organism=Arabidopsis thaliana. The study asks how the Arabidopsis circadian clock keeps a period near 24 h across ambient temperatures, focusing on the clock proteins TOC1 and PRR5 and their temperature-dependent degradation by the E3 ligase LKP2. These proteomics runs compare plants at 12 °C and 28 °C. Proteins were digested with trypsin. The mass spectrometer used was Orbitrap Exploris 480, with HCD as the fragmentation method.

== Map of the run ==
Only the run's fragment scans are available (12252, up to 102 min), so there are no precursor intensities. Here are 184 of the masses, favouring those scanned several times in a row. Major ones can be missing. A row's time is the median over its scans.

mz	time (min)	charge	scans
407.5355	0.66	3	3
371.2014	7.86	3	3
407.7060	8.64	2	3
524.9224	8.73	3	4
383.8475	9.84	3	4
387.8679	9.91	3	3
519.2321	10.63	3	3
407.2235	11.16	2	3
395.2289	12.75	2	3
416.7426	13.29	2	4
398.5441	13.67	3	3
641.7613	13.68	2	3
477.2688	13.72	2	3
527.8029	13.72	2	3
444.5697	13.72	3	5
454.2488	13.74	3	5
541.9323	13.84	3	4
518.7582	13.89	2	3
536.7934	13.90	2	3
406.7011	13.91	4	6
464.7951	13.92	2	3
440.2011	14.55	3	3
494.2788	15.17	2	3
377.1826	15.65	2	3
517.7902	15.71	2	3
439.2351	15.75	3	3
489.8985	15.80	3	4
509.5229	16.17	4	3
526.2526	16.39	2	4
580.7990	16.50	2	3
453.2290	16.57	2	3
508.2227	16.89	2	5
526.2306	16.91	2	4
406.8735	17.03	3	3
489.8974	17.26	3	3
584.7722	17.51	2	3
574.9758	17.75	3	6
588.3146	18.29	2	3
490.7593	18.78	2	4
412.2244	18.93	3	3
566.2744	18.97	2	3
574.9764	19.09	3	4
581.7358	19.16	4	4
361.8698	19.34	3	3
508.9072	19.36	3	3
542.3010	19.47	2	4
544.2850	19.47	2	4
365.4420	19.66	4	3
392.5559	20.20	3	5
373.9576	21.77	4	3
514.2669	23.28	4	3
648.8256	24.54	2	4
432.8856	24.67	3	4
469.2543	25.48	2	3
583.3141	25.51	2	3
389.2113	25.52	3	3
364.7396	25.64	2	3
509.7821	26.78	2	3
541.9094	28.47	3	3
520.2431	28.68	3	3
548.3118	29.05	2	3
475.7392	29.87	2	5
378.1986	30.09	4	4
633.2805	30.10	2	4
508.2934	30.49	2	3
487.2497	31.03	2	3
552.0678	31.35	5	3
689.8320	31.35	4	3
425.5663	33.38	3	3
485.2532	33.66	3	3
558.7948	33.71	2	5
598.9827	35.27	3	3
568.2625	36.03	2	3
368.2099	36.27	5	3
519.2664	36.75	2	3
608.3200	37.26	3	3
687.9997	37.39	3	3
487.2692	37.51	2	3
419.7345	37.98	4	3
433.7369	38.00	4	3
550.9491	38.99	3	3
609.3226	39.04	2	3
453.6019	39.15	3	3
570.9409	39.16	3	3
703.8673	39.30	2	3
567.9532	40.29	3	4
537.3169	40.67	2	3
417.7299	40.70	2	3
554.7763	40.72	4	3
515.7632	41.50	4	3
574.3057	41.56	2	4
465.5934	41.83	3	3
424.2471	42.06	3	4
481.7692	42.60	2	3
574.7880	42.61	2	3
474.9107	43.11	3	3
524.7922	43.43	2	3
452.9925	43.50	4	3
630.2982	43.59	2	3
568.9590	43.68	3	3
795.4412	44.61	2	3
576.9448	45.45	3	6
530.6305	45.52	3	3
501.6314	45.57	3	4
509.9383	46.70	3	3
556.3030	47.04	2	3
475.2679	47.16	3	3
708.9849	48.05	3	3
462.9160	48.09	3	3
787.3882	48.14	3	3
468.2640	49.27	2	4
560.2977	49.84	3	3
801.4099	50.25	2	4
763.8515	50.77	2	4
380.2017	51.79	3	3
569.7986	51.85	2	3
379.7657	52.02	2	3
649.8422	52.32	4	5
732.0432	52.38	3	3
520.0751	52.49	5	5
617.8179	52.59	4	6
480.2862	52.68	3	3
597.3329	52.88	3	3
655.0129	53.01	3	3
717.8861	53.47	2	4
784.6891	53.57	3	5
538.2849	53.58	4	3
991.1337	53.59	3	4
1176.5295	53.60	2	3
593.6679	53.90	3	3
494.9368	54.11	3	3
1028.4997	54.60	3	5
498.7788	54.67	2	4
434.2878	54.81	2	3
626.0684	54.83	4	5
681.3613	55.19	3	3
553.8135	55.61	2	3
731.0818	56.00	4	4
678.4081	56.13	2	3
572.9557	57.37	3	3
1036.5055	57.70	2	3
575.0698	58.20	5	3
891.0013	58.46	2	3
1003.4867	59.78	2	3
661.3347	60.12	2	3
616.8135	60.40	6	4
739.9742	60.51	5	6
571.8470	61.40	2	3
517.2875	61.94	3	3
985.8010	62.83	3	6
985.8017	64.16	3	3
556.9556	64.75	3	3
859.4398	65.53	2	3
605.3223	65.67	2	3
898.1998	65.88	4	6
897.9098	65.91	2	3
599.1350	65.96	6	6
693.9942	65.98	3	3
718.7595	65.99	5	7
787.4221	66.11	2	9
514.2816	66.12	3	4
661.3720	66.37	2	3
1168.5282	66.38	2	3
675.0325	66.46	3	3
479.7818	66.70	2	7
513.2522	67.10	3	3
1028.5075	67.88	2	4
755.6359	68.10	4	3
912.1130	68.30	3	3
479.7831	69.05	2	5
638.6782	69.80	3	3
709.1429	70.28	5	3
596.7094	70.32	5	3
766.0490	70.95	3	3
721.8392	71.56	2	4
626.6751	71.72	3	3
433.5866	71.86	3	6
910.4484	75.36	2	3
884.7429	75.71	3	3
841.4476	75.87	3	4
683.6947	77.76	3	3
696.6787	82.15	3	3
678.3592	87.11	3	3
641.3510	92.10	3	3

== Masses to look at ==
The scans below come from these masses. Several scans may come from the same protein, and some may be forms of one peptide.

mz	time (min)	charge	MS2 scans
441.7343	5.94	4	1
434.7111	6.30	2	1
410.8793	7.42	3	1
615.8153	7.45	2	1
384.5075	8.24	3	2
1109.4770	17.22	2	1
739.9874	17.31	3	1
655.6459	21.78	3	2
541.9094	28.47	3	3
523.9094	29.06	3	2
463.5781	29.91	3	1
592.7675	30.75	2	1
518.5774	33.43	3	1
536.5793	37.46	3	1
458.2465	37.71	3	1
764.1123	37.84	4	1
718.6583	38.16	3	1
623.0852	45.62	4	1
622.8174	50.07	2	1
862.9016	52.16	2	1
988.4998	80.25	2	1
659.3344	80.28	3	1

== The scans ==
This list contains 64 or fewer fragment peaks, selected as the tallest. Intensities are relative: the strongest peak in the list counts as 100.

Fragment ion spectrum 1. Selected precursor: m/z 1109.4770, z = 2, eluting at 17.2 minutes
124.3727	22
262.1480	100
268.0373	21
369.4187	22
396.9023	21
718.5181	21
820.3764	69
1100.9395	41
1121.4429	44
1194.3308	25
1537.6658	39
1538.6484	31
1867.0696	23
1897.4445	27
Plausible peptides:
#1 ENATQHSETVGEDSPSTADSR, tentative, 60%
#2 another sequence or form, tentative, 40%
Peak annotations: y2 at 262.1480 | y8 at 820.3764 | y15 at 1537.6658

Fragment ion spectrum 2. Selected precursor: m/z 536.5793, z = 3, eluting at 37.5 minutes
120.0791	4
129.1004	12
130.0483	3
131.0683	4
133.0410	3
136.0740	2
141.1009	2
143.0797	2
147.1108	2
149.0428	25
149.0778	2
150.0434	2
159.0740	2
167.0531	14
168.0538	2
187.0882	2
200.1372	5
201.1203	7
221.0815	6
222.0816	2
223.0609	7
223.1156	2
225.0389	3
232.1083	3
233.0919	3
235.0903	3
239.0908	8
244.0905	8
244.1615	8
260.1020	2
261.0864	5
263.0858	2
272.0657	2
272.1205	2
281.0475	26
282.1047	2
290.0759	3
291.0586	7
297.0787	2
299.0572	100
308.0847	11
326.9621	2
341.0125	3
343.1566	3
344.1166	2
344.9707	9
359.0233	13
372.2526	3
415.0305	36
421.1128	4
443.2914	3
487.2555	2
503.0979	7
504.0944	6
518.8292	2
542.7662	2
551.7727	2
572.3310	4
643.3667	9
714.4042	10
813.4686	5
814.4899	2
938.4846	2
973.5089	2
Plausible peptides:
#1 GGEMMEC[Carbamidomethyl]VAAEAKPK, fairly confident, 90%
Peak annotations: y1 at 147.1108 | y2 at 244.1615 | y3 at 372.2526 | y4 at 443.2914 | y5 at 572.3310 | y6 at 643.3667 | y7 at 714.4042 | y8 at 813.4686 | y9 at 973.5089 | y9 2+ at 487.2555 | y10 2+ at 551.7727 | b3 at 244.0905 | y1-H2O at 129.1004 | y10-H2O 2+ at 542.7662 | imm C(cam) at 133.0410

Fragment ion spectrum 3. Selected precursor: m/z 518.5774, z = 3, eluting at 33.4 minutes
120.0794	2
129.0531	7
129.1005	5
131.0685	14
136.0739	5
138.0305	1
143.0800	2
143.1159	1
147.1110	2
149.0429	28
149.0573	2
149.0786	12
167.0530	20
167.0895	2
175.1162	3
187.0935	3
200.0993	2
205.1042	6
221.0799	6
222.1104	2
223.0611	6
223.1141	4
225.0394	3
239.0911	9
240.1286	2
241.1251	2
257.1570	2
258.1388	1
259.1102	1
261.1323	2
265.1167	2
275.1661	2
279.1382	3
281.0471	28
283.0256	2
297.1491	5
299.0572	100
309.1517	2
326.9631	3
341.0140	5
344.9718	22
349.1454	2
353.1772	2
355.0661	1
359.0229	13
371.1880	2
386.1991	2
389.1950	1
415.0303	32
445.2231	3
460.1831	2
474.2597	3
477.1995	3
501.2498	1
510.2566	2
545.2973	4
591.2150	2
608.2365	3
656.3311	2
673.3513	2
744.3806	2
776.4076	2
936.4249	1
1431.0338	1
Plausible peptides:
#1 QGYQMMAAQAAQQK, fairly confident, 90%
Peak annotations: y1 at 147.1110 | y2 at 275.1661 | y4 at 474.2597 | y5 at 545.2973 | y6 at 673.3513 | y7 at 744.3806 | b3 at 349.1454 | b4 at 477.1995 | b5 at 608.2365 | y1-H2O at 129.1005 | y2-H2O at 257.1570 | y2-NH3 at 258.1388 | y3-NH3 at 386.1991 | y6-NH3 at 656.3311 | b4-NH3 at 460.1831 | b5-NH3 at 591.2150 | imm Y at 136.0739

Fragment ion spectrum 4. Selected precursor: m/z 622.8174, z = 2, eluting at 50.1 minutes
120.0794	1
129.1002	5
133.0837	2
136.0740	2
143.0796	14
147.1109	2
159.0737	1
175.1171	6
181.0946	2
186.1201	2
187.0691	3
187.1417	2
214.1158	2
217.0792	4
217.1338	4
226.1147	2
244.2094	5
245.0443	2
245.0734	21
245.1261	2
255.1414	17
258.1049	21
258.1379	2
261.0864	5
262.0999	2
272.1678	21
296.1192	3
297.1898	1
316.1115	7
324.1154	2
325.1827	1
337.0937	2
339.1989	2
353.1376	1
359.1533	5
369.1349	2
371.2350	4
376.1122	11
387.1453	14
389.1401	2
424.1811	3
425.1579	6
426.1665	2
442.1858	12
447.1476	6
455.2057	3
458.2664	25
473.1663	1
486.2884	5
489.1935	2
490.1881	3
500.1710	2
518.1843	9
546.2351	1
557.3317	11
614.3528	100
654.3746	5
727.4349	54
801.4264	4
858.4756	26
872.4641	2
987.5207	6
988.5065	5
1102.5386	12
Plausible peptides:
#1 AADEMIGVSVPR, confident, 99%
Peak annotations: y1 at 175.1171 | y2 at 272.1678 | y3 at 371.2350 | y4 at 458.2664 | y5 at 557.3317 | y6 at 614.3528 | y7 at 727.4349 | y8 at 858.4756 | y9 at 987.5207 | y10 at 1102.5386 | b2 at 143.0796 | b3 at 258.1049 | b4 at 387.1453 | b5 at 518.1843 | y2-NH3 at 255.1414 | b4-H2O at 369.1349 | b5-H2O at 500.1710 | a4 at 359.1533 | a5 at 490.1881 | internal AD-CO at 159.0737 | internal AD at 187.0691 | internal DE-CO at 217.0792 | internal MI-CO at 217.1338 | internal DE at 245.0734 | internal MI at 245.1261 | internal EM at 261.0864 | internal ADE at 316.1115 | internal DEM at 376.1122 | internal ADEM at 447.1476 | internal DEMI at 489.1935

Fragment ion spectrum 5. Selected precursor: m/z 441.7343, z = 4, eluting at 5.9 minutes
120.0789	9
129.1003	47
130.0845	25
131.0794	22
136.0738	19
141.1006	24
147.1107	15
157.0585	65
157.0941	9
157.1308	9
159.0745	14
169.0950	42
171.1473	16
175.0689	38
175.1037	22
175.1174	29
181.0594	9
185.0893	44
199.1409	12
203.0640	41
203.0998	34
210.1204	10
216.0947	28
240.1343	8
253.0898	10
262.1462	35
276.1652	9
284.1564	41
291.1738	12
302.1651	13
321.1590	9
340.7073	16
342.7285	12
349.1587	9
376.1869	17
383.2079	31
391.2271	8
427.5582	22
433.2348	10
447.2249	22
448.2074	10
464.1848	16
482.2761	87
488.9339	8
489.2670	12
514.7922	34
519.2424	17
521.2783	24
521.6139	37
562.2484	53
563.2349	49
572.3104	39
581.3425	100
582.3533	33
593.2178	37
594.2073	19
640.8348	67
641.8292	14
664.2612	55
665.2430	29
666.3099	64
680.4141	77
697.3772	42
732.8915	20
Plausible peptides:
#1 SDPAIHDSQEKKRPR, confident, 99%
Peak annotations: y1 at 175.1174 | y5 2+ at 342.7285 | y8 2+ at 514.7922 | y9 2+ at 572.3104 | y10 2+ at 640.8348 | y10 3+ at 427.5582 | y11 2+ at 697.3772 | y12 2+ at 732.8915 | y12 3+ at 488.9339 | y13 3+ at 521.2783 | b2 at 203.0640 | a2 at 175.0689 | y12 3+ iso1 at 489.2670 | y13 3+ iso1 at 521.6139

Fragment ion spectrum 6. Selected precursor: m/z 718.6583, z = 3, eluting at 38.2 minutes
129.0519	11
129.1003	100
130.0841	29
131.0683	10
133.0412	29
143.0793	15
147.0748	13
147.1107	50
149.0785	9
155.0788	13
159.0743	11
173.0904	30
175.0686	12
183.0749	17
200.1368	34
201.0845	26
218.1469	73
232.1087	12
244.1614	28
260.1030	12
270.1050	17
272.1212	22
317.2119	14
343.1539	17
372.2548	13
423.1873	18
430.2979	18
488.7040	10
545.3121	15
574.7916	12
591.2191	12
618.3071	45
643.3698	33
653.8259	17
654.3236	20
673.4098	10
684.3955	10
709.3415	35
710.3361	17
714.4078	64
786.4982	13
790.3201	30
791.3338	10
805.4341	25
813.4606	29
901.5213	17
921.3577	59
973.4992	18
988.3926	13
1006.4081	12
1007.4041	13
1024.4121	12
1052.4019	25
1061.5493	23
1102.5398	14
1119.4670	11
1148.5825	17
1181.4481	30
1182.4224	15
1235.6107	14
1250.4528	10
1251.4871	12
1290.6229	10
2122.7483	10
Relative to scan 2, this peptide measures about 546.24 Da heavier. Recurring here: that scan's y1, y2, y3, y6, y7 and y9. Moved by the same mass: scan 2's b3 to 790.3201 (b8 here).
Plausible peptides:
#1 SSSERGGEMMEC[Carbamidomethyl]VAAEAKPK, confident, 99%
Peak annotations: y1 at 147.1107 | y2 at 244.1614 | y3 at 372.2548 | y6 at 643.3698 | y7 at 714.4078 | y9 at 973.4992 | y10 at 1102.5398 | b2 at 175.0686 | b8 at 790.3201 | b9 at 921.3577 | b10 at 1052.4019 | b11 at 1181.4481 | b11 2+ at 591.2191 | y1-H2O at 129.1003 | y1-NH3 at 130.0841 | a2 at 147.0748 | internal AAE at 272.1212 | internal AAEA at 343.1539 | imm C(cam) at 133.0412
Likely co-fragmented peptide: EASSC[Carbamidomethyl]DLKDLVAK (2+), giving b2 at 201.0845 | y2 at 218.1469 | y3 at 317.2119 | y4 at 430.2979 | y6 at 673.4098 | y7 at 786.4982 | y8 at 901.5213 | y9 at 1061.5493 | y10 at 1148.5825 | y11 at 1235.6107

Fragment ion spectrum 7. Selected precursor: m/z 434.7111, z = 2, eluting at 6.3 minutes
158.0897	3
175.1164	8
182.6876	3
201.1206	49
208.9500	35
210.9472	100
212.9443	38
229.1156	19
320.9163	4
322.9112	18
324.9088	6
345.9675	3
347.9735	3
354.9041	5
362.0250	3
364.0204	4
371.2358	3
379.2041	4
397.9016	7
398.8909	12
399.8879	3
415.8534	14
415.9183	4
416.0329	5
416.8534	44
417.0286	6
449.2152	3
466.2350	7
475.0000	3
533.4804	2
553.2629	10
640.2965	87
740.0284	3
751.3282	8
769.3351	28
Plausible peptides:
#1 VESSSGFR, confident, 99%
Peak annotations: y1 at 175.1164 | y3 at 379.2041 | y4 at 466.2350 | y5 at 553.2629 | y6 at 640.2965 | y7 at 769.3351 | b2 at 229.1156 | y1-NH3 at 158.0897 | y7-H2O at 751.3282 | a2 at 201.1206

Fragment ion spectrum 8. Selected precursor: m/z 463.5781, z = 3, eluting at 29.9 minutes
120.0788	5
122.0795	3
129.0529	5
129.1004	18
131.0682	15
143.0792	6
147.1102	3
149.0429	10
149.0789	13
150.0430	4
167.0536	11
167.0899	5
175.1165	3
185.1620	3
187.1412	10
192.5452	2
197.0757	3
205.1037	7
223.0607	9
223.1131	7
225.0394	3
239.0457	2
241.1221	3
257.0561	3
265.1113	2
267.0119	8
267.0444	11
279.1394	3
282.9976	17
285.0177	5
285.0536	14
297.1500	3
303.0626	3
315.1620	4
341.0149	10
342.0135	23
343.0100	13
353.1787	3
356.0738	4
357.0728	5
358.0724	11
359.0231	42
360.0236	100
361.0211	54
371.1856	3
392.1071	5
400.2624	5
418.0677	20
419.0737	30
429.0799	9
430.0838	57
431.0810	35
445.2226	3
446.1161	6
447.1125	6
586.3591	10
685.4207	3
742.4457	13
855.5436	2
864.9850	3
Plausible peptides:
#1 AADEM[Oxidation]IGVSVPRK, fairly confident, 90%
Peak annotations: y1 at 147.1102 | y3 at 400.2624 | y5 at 586.3591 | y6 at 685.4207 | y7 at 742.4457 | b2 at 143.0792 | y1-H2O at 129.1004

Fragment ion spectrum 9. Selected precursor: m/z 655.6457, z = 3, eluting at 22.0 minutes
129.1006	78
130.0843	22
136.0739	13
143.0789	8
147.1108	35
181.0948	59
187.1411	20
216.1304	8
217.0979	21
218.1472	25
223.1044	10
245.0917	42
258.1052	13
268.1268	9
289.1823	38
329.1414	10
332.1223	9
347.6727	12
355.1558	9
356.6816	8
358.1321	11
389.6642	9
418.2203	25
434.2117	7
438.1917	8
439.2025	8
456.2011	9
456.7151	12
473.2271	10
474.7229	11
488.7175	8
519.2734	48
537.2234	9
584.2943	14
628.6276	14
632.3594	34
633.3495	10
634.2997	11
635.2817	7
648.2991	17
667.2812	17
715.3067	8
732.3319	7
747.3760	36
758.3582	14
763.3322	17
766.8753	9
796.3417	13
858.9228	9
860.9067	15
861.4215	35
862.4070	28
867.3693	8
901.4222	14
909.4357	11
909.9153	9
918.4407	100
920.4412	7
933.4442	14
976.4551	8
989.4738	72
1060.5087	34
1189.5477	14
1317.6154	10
Plausible peptides:
#1 M[Oxidation]PSTSKQEAAGNDLTEAAK, confident, 99%
Peak annotations: y1 at 147.1108 | y2 at 218.1472 | y3 at 289.1823 | y4 at 418.2203 | y5 at 519.2734 | y6 at 632.3594 | y7 at 747.3760 | y8 at 861.4215 | y9 at 918.4407 | y10 at 989.4738 | y11 at 1060.5087 | y12 at 1189.5477 | y13 at 1317.6154 | y15 2+ at 766.8753 | y17 2+ at 860.9067 | y18 2+ at 909.4357 | b2 at 245.0917 | b3 at 332.1223 | b6 at 648.2991 | b9 2+ at 488.7175 | b13 2+ at 667.2812 | b18 2+ at 909.9153 | y1-H2O at 129.1006 | y1-NH3 at 130.0843 | y9-NH3 at 901.4222 | y15-NH3 2+ at 758.3582 | b2-CH4SO at 181.0948 | b3-CH4SO at 268.1268 | b5-CH4SO at 456.2011 | b6-CH4SO at 584.2943 | b14-NH3 2+ at 715.3067 | a2 at 217.0979 | internal AA at 143.0789 | internal SK at 216.1304 | internal QE at 258.1052 | internal QEA at 329.1414 | internal AGND at 358.1321 | internal SKQE at 473.2271

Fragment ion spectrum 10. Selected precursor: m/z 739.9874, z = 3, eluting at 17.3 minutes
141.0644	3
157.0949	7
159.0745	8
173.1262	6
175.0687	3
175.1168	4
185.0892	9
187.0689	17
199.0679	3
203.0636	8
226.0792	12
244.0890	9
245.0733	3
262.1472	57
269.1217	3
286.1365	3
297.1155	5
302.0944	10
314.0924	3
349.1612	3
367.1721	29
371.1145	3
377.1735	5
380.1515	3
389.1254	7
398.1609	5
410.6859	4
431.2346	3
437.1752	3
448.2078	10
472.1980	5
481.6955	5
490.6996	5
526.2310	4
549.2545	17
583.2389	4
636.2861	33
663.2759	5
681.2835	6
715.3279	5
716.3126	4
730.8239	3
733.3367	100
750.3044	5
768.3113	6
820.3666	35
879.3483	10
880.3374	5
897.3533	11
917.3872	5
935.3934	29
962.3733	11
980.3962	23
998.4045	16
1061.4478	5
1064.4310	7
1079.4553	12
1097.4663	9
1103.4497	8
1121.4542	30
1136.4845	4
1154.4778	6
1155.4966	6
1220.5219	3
Plausible peptides:
#1 ENATQHSETVGEDSPSTADSR, confident, 99%
Peak annotations: y1 at 175.1168 | y2 at 262.1472 | y3 at 377.1735 | y4 at 448.2078 | y5 at 549.2545 | y6 at 636.2861 | y7 at 733.3367 | y7 2+ at 367.1721 | y8 at 820.3666 | y8 2+ at 410.6859 | y9 at 935.3934 | y10 at 1064.4310 | y11 at 1121.4542 | y12 at 1220.5219 | b2 at 244.0890 | b6 at 681.2835 | b7 at 768.3113 | b8 at 897.3533 | b9 at 998.4045 | b10 at 1097.4663 | y7-H2O at 715.3279 | y7-NH3 at 716.3126 | y9-H2O at 917.3872 | y11-H2O at 1103.4497 | b2-H2O at 226.0792 | b3-H2O at 297.1155 | b4-H2O at 398.1609 | b6-H2O at 663.2759 | b7-H2O at 750.3044 | b8-H2O at 879.3483 | b8-NH3 at 880.3374 | b9-H2O at 980.3962 | b9-H2O 2+ at 490.6996 | b10-H2O at 1079.4553 | b11-H2O at 1136.4845 | internal VG at 157.0949 | internal GE-CO at 159.0745 | internal DS-CO at 175.0687 | internal SP at 185.0892 | internal GE at 187.0689 | internal DS at 203.0636 | internal ED at 245.0733 | internal VGE at 286.1365 | internal GED at 302.0944 | internal GEDS at 389.1254 | internal PSTAD at 472.1980

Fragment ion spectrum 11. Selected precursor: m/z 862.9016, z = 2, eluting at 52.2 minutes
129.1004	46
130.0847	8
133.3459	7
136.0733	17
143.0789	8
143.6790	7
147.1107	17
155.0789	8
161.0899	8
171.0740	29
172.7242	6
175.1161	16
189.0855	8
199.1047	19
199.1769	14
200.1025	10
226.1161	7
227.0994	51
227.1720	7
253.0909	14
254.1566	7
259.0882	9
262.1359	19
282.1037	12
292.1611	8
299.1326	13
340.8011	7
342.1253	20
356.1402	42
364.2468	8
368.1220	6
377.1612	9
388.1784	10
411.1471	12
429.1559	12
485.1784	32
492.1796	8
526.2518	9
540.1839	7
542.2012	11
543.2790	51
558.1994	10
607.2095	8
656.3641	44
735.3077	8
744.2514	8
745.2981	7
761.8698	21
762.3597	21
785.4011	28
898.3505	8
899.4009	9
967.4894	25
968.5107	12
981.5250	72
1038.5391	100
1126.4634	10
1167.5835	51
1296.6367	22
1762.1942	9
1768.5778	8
Plausible peptides:
#1 DSPEEEGPVELPEAAR, confident, 99%
Peak annotations: y1 at 175.1161 | y5 at 543.2790 | y6 at 656.3641 | y7 at 785.4011 | y9 at 981.5250 | y10 at 1038.5391 | y11 at 1167.5835 | y12 at 1296.6367 | y14 2+ at 761.8698 | b4 at 429.1559 | b5 at 558.1994 | b7 at 744.2514 | y5-NH3 at 526.2518 | b3-H2O at 282.1037 | b4-H2O at 411.1471 | b5-H2O at 540.1839 | internal AA at 143.0789 | internal GP at 155.0789 | internal PE-CO at 199.1047 | internal PE at 227.0994 | internal EE at 259.0882 | internal PEE at 356.1402 | internal PEEE at 485.1784 | internal PEEEG at 542.2012

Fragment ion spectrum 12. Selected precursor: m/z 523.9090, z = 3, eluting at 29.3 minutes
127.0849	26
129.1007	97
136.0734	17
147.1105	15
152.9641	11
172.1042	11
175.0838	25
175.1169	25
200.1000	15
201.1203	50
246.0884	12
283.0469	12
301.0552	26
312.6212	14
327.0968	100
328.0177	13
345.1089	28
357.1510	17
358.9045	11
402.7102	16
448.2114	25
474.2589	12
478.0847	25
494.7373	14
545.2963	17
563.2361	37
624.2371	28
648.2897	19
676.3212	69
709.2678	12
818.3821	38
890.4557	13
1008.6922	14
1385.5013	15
Against scan 3, this peptide measures about 15.99 Da heavier. Shared peaks include that scan's y1, y4 and y5. Moved by the same mass: that scan's b5 to 624.2371.
Plausible peptides:
#1 QGYQM[Oxidation]MAAQAAQQK, leaning, 70%
#2 QGYQMM[Oxidation]AAQAAQQK, doubtful, 20%
Peak annotations (best match): y1 at 147.1105 | y4 at 474.2589 | y5 at 545.2963 | b5 at 624.2371 | y1-H2O at 129.1007 | imm Y at 136.0734

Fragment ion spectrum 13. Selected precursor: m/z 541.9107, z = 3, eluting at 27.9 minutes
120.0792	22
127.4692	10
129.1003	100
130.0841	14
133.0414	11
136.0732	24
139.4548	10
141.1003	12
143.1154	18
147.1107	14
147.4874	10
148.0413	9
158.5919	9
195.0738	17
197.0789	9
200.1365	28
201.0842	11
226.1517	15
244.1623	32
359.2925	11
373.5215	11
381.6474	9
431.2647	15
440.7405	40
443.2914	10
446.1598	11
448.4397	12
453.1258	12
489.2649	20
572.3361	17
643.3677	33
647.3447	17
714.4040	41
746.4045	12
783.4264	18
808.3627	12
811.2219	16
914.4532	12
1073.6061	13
Plausible peptides:
#1 GGEM[Oxidation]MEC[Carbamidomethyl]VAAEAKPK, tentative, 45%
#2 GGEMM[Oxidation]EC[Carbamidomethyl]VAAEAKPK, tentative, 45%
Peak annotations (best match): y1 at 147.1107 | y2 at 244.1623 | y4 at 443.2914 | y5 at 572.3361 | y6 at 643.3677 | y7 at 714.4040 | y1-H2O at 129.1003 | y1-NH3 at 130.0841 | y2-H2O at 226.1517 | imm C(cam) at 133.0414

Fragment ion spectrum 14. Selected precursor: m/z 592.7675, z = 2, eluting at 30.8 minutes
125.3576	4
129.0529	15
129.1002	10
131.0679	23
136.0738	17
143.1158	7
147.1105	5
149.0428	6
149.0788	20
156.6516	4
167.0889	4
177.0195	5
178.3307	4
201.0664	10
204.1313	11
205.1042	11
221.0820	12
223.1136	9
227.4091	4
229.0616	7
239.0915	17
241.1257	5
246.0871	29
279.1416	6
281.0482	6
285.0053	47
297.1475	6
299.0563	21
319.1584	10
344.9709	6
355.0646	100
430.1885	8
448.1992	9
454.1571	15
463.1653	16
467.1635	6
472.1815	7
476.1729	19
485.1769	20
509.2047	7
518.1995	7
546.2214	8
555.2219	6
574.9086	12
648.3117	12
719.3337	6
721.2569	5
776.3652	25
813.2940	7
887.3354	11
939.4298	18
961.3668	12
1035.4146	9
Plausible peptides:
#1 MNYGASLEDGK, confident, 99%
Peak annotations: y1 at 147.1105 | y2 at 204.1313 | y3 at 319.1584 | y4 at 448.1992 | y6 at 648.3117 | y8 at 776.3652 | y9 at 939.4298 | b2 at 246.0871 | y1-H2O at 129.1002 | y4-H2O at 430.1885 | b2-NH3 at 229.0616 | imm Y at 136.0738

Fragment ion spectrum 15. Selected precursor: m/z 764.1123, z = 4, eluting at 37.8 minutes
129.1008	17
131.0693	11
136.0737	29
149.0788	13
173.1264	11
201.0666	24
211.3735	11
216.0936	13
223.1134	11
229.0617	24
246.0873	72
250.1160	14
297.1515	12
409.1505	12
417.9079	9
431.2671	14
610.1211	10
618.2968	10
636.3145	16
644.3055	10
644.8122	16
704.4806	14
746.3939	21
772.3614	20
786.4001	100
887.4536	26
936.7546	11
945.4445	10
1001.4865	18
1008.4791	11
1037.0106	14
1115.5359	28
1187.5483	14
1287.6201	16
Plausible peptides:
#1 MNYGASLEDGKSGSIGGAATANNTPEEQRK, fairly confident, 90%
Peak annotations: y3 at 431.2671 | y6 at 786.4001 | y7 at 887.4536 | y8 at 1001.4865 | y9 at 1115.5359 | y11 at 1287.6201 | y11 2+ at 644.3055 | y15 2+ at 772.3614 | y20 2+ at 1008.4791 | y21 2+ at 1037.0106 | y28 3+ at 936.7546 | b2 at 246.0873 | b3 at 409.1505 | y1-H2O at 129.1008 | b2-NH3 at 229.0617 | internal NT at 216.0936 | imm Y at 136.0737

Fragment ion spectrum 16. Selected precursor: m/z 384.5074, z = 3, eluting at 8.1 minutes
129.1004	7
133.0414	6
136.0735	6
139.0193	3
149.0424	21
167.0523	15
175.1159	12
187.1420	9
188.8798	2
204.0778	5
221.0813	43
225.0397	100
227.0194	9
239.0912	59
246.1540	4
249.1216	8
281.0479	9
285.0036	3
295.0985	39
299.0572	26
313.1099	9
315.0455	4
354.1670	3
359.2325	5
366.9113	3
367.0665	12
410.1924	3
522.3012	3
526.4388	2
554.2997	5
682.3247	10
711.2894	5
Plausible peptides:
#1 C[Carbamidomethyl]ATHC[Carbamidomethyl]YIAR, fairly confident, 90%
Peak annotations: y1 at 175.1159 | y2 at 246.1540 | y3 at 359.2325 | y4 at 522.3012 | y5 at 682.3247 | y6 2+ at 410.1924 | a1 at 133.0414 | a2 at 204.0778 | imm Y at 136.0735

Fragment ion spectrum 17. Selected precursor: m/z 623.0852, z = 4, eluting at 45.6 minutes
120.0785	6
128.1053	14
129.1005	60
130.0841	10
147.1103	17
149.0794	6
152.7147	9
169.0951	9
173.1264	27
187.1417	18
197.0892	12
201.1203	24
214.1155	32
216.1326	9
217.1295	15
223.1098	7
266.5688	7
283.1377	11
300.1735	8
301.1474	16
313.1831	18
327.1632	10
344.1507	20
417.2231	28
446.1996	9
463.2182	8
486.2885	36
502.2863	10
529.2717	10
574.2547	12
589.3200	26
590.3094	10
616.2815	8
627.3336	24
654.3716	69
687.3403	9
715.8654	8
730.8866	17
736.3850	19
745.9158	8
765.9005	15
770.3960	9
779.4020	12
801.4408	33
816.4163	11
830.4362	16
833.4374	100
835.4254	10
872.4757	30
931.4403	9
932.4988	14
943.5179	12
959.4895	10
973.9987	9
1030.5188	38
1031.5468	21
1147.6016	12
Plausible peptides:
#1 VTTIKSEAEAPSKSQVPFSNQLK, fairly confident, 90%
Peak annotations: y1 at 147.1103 | y4 at 502.2863 | y5 at 589.3200 | y6 at 736.3850 | y7 at 833.4374 | y7 2+ at 417.2231 | y8 at 932.4988 | y10 at 1147.6016 | y14 2+ at 765.9005 | y15 2+ at 830.4362 | b2 at 201.1203 | b9 at 959.4895 | b10 at 1030.5188 | b15 2+ at 779.4020 | y1-H2O at 129.1005 | y1-NH3 at 130.0841 | y7-NH3 at 816.4163 | b15-H2O 2+ at 770.3960 | a2 at 173.1264 | internal PSK at 313.1831 | internal PFSN at 446.1996 | internal PFSNQ at 574.2547 | internal PSKSQV at 627.3336 | internal PFSNQL at 687.3403 | imm F at 120.0785

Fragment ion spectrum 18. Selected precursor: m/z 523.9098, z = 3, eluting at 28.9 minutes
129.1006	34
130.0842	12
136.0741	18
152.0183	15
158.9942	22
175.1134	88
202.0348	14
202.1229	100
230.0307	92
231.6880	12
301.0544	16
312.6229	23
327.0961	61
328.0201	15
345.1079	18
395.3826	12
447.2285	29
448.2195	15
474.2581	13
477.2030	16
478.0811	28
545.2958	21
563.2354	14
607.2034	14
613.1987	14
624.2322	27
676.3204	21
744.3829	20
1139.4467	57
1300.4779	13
Plausible peptides:
#1 QGYQM[Oxidation]MAAQAAQQK, tentative, 50%
#2 QGYQMM[Oxidation]AAQAAQQK, tentative, 40%
Peak annotations (best match): y4 at 474.2581 | y5 at 545.2958 | b4 at 477.2030 | b5 at 624.2322 | y1-H2O at 129.1006 | y1-NH3 at 130.0842 | imm Y at 136.0741

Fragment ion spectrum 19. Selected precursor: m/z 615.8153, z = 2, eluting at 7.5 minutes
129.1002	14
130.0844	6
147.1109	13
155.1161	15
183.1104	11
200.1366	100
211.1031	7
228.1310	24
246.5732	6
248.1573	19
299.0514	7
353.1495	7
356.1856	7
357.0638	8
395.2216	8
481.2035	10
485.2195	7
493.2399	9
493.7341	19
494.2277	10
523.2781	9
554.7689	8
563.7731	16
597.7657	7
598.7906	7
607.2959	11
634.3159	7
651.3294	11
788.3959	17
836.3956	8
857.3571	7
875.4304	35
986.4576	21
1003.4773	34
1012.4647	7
Plausible peptides:
#1 NIQSHQQFTK, confident, 99%
Peak annotations: y1 at 147.1109 | y2 at 248.1573 | y3 at 395.2216 | y4 at 523.2781 | y5 at 651.3294 | y6 at 788.3959 | y7 at 875.4304 | y8 at 1003.4773 | b2 at 228.1310 | b3 at 356.1856 | b7 at 836.3956 | y1-H2O at 129.1002 | y1-NH3 at 130.0844 | y5-NH3 at 634.3159 | y8-NH3 at 986.4576 | y8-H2O 2+ at 493.2399 | y8-NH3 2+ at 493.7341 | b2-NH3 at 211.1031 | a2 at 200.1366 | precursor-NH3 2+ at 607.2959 | internal QSH at 353.1495

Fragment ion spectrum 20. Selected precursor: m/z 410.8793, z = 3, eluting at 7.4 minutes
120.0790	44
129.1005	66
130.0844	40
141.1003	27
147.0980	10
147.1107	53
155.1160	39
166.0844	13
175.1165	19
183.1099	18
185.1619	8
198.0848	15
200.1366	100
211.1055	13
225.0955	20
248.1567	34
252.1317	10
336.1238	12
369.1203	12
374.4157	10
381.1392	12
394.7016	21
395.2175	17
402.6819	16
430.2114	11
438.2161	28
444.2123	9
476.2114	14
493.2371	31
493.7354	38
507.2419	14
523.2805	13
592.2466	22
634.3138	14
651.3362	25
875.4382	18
The same neutral mass as scan 19, at another charge and at about the same time. The peaks in common include scan 19's y1, y2, y4 and y5.
Plausible peptides:
#1 NIQSHQQFTK, confident, 99%
Peak annotations: y1 at 147.1107 | y2 at 248.1567 | y4 at 523.2805 | y5 at 651.3362 | y6 2+ at 394.7016 | y7 2+ at 438.2161 | y1-H2O at 129.1005 | y1-NH3 at 130.0844 | y5-NH3 at 634.3138 | y8-H2O 2+ at 493.2371 | y8-NH3 2+ at 493.7354 | b2-NH3 at 211.1055 | a2 at 200.1366 | internal SH at 225.0955 | imm F at 120.0790

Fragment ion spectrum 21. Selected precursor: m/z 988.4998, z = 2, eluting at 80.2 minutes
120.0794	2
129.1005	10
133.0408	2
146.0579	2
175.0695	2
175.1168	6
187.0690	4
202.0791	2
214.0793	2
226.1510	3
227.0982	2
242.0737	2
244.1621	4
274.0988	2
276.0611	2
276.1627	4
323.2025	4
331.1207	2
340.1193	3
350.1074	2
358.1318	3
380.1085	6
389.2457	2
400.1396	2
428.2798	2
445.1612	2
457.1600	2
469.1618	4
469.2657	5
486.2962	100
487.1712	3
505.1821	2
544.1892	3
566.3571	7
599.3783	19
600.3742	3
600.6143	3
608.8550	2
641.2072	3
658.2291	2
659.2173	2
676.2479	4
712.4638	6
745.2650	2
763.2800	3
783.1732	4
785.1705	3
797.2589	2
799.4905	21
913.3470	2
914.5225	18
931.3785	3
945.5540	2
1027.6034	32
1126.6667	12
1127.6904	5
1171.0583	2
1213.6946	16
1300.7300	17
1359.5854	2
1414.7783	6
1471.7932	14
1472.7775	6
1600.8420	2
Plausible peptides:
#1 SSGSGEGNSSVLDSIIPLTR, confident, 99%
Peak annotations: y1 at 175.1168 | y2 at 276.1627 | y3 at 389.2457 | y4 at 486.2962 | y5 at 599.3783 | y6 at 712.4638 | y7 at 799.4905 | y8 at 914.5225 | y9 at 1027.6034 | y10 at 1126.6667 | y11 at 1213.6946 | y12 at 1300.7300 | y13 at 1414.7783 | y14 at 1471.7932 | y15 at 1600.8420 | b2 at 175.0695 | b6 at 505.1821 | b8 at 676.2479 | b9 at 763.2800 | y4-NH3 at 469.2657 | b3-H2O at 214.0793 | b5-H2O at 358.1318 | b6-H2O at 487.1712 | b7-H2O at 544.1892 | b8-H2O at 658.2291 | b8-NH3 at 659.2173 | b9-H2O at 745.2650 | b15-H2O at 1359.5854 | internal GE at 187.0690 | internal NS at 202.0791 | internal SGE at 274.0988 | internal GSGE at 331.1207

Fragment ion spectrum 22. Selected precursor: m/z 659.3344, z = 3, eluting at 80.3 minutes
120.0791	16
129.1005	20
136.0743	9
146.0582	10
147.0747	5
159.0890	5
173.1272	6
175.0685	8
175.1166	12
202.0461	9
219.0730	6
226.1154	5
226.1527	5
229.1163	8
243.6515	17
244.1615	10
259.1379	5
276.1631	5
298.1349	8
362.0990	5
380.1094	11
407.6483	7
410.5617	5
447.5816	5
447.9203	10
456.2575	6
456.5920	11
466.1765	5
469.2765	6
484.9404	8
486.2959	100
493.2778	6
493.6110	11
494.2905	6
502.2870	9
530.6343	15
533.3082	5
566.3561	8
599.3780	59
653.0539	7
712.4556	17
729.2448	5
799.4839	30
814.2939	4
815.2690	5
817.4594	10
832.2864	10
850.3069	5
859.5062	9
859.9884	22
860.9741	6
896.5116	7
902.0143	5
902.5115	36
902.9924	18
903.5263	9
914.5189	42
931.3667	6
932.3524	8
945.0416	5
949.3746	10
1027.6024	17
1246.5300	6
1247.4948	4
The same neutral mass as scan 21, at another charge and at about the same time. Shared peaks include that scan's b2, y1, y2, y4, y5, y6, y8 and y9.
Plausible peptides:
#1 SSGSGEGNSSVLDSIIPLTR, fairly confident, 90%
Peak annotations: y1 at 175.1166 | y2 at 276.1631 | y4 at 486.2959 | y4 2+ at 243.6515 | y5 at 599.3780 | y6 at 712.4556 | y8 at 914.5189 | y9 at 1027.6024 | b2 at 175.0685 | b10 at 850.3069 | b11 at 949.3746 | y2-NH3 at 259.1379 | y8-H2O at 896.5116 | b11-H2O at 931.3667 | b11-NH3 at 932.3524 | b14-NH3 at 1247.4948 | a2 at 147.0747 | internal LD at 229.1163

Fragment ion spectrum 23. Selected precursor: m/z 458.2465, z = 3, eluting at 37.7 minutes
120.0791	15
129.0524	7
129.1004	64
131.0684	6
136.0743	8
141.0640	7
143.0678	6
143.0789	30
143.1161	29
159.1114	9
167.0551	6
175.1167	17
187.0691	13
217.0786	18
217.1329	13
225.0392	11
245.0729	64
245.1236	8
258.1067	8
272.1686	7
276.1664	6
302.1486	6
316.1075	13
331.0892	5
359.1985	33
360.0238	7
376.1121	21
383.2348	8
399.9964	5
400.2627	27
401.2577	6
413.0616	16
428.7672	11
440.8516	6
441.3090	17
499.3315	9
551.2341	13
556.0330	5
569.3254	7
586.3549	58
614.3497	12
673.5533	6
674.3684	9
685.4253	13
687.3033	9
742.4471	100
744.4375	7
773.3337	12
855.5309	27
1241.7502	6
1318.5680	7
Relative to scan 8, this peptide measures about 15.99 Da lighter. The peaks in common include that scan's b2, y3, y5, y6 and y7.
Plausible peptides:
#1 AADEMIGVSVPRK, confident, 99%
Peak annotations: y3 at 400.2627 | y4 at 499.3315 | y5 at 586.3549 | y6 at 685.4253 | y7 at 742.4471 | y8 at 855.5309 | b2 at 143.0789 | b3 at 258.1067 | y1-H2O at 129.1004 | y3-NH3 at 383.2348 | y5-NH3 at 569.3254 | internal MIG at 302.1486 | internal ADE at 316.1075 | internal DEM at 376.1121

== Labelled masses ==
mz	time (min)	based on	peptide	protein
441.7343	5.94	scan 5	SDPAIHDSQEKKRPR	TIC
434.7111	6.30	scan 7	VESSSGFR	TIC
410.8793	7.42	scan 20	NIQSHQQFTK	TIC
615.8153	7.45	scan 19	NIQSHQQFTK	TIC
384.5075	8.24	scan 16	C[Carbamidomethyl]ATHC[Carbamidomethyl]YIAR	TIC
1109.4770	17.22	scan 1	ENATQHSETVGEDSPSTADSR (uncertain)	TIC, if the peptide is right
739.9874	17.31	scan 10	ENATQHSETVGEDSPSTADSR	TIC
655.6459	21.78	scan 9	M[Oxidation]PSTSKQEAAGNDLTEAAK	TIC
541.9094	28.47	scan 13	GGEM[Oxidation]MEC[Carbamidomethyl]VAAEAKPK (site uncertain)	TIC
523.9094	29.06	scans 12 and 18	QGYQM[Oxidation]MAAQAAQQK (site uncertain)	TIC
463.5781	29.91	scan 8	AADEM[Oxidation]IGVSVPRK	TIC
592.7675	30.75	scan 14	MNYGASLEDGK	TIC
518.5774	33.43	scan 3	QGYQMMAAQAAQQK	TIC
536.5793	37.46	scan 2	GGEMMEC[Carbamidomethyl]VAAEAKPK	TIC
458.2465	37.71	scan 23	AADEMIGVSVPRK	TIC
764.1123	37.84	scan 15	MNYGASLEDGKSGSIGGAATANNTPEEQRK	TIC
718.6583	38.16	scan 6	SSSERGGEMMEC[Carbamidomethyl]VAAEAKPK	TIC
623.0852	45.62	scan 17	VTTIKSEAEAPSKSQVPFSNQLK	TIC
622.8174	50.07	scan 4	AADEMIGVSVPR	TIC
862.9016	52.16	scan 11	DSPEEEGPVELPEAAR	TIC
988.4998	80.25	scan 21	SSGSGEGNSSVLDSIIPLTR	TIC
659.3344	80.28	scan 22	SSGSGEGNSSVLDSIIPLTR	TIC

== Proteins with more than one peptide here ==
- Scans 2, 3, 4, 5, 6, 7, 8, 9, 10, 11, 12, 13, 14, 15, 16, 17, 18, 19, 20, 21, 22 and 23: 16 peptides of Protein TIME FOR COFFEE (TIC, Q94KE2). These scans cover residues 31-46, 198-210, 322-340, 398-440, 465-472, 500-519, 536-550, 659-677, 949-969 and 1068-1111 of its 1550 residues. Scan 1 may belong here too.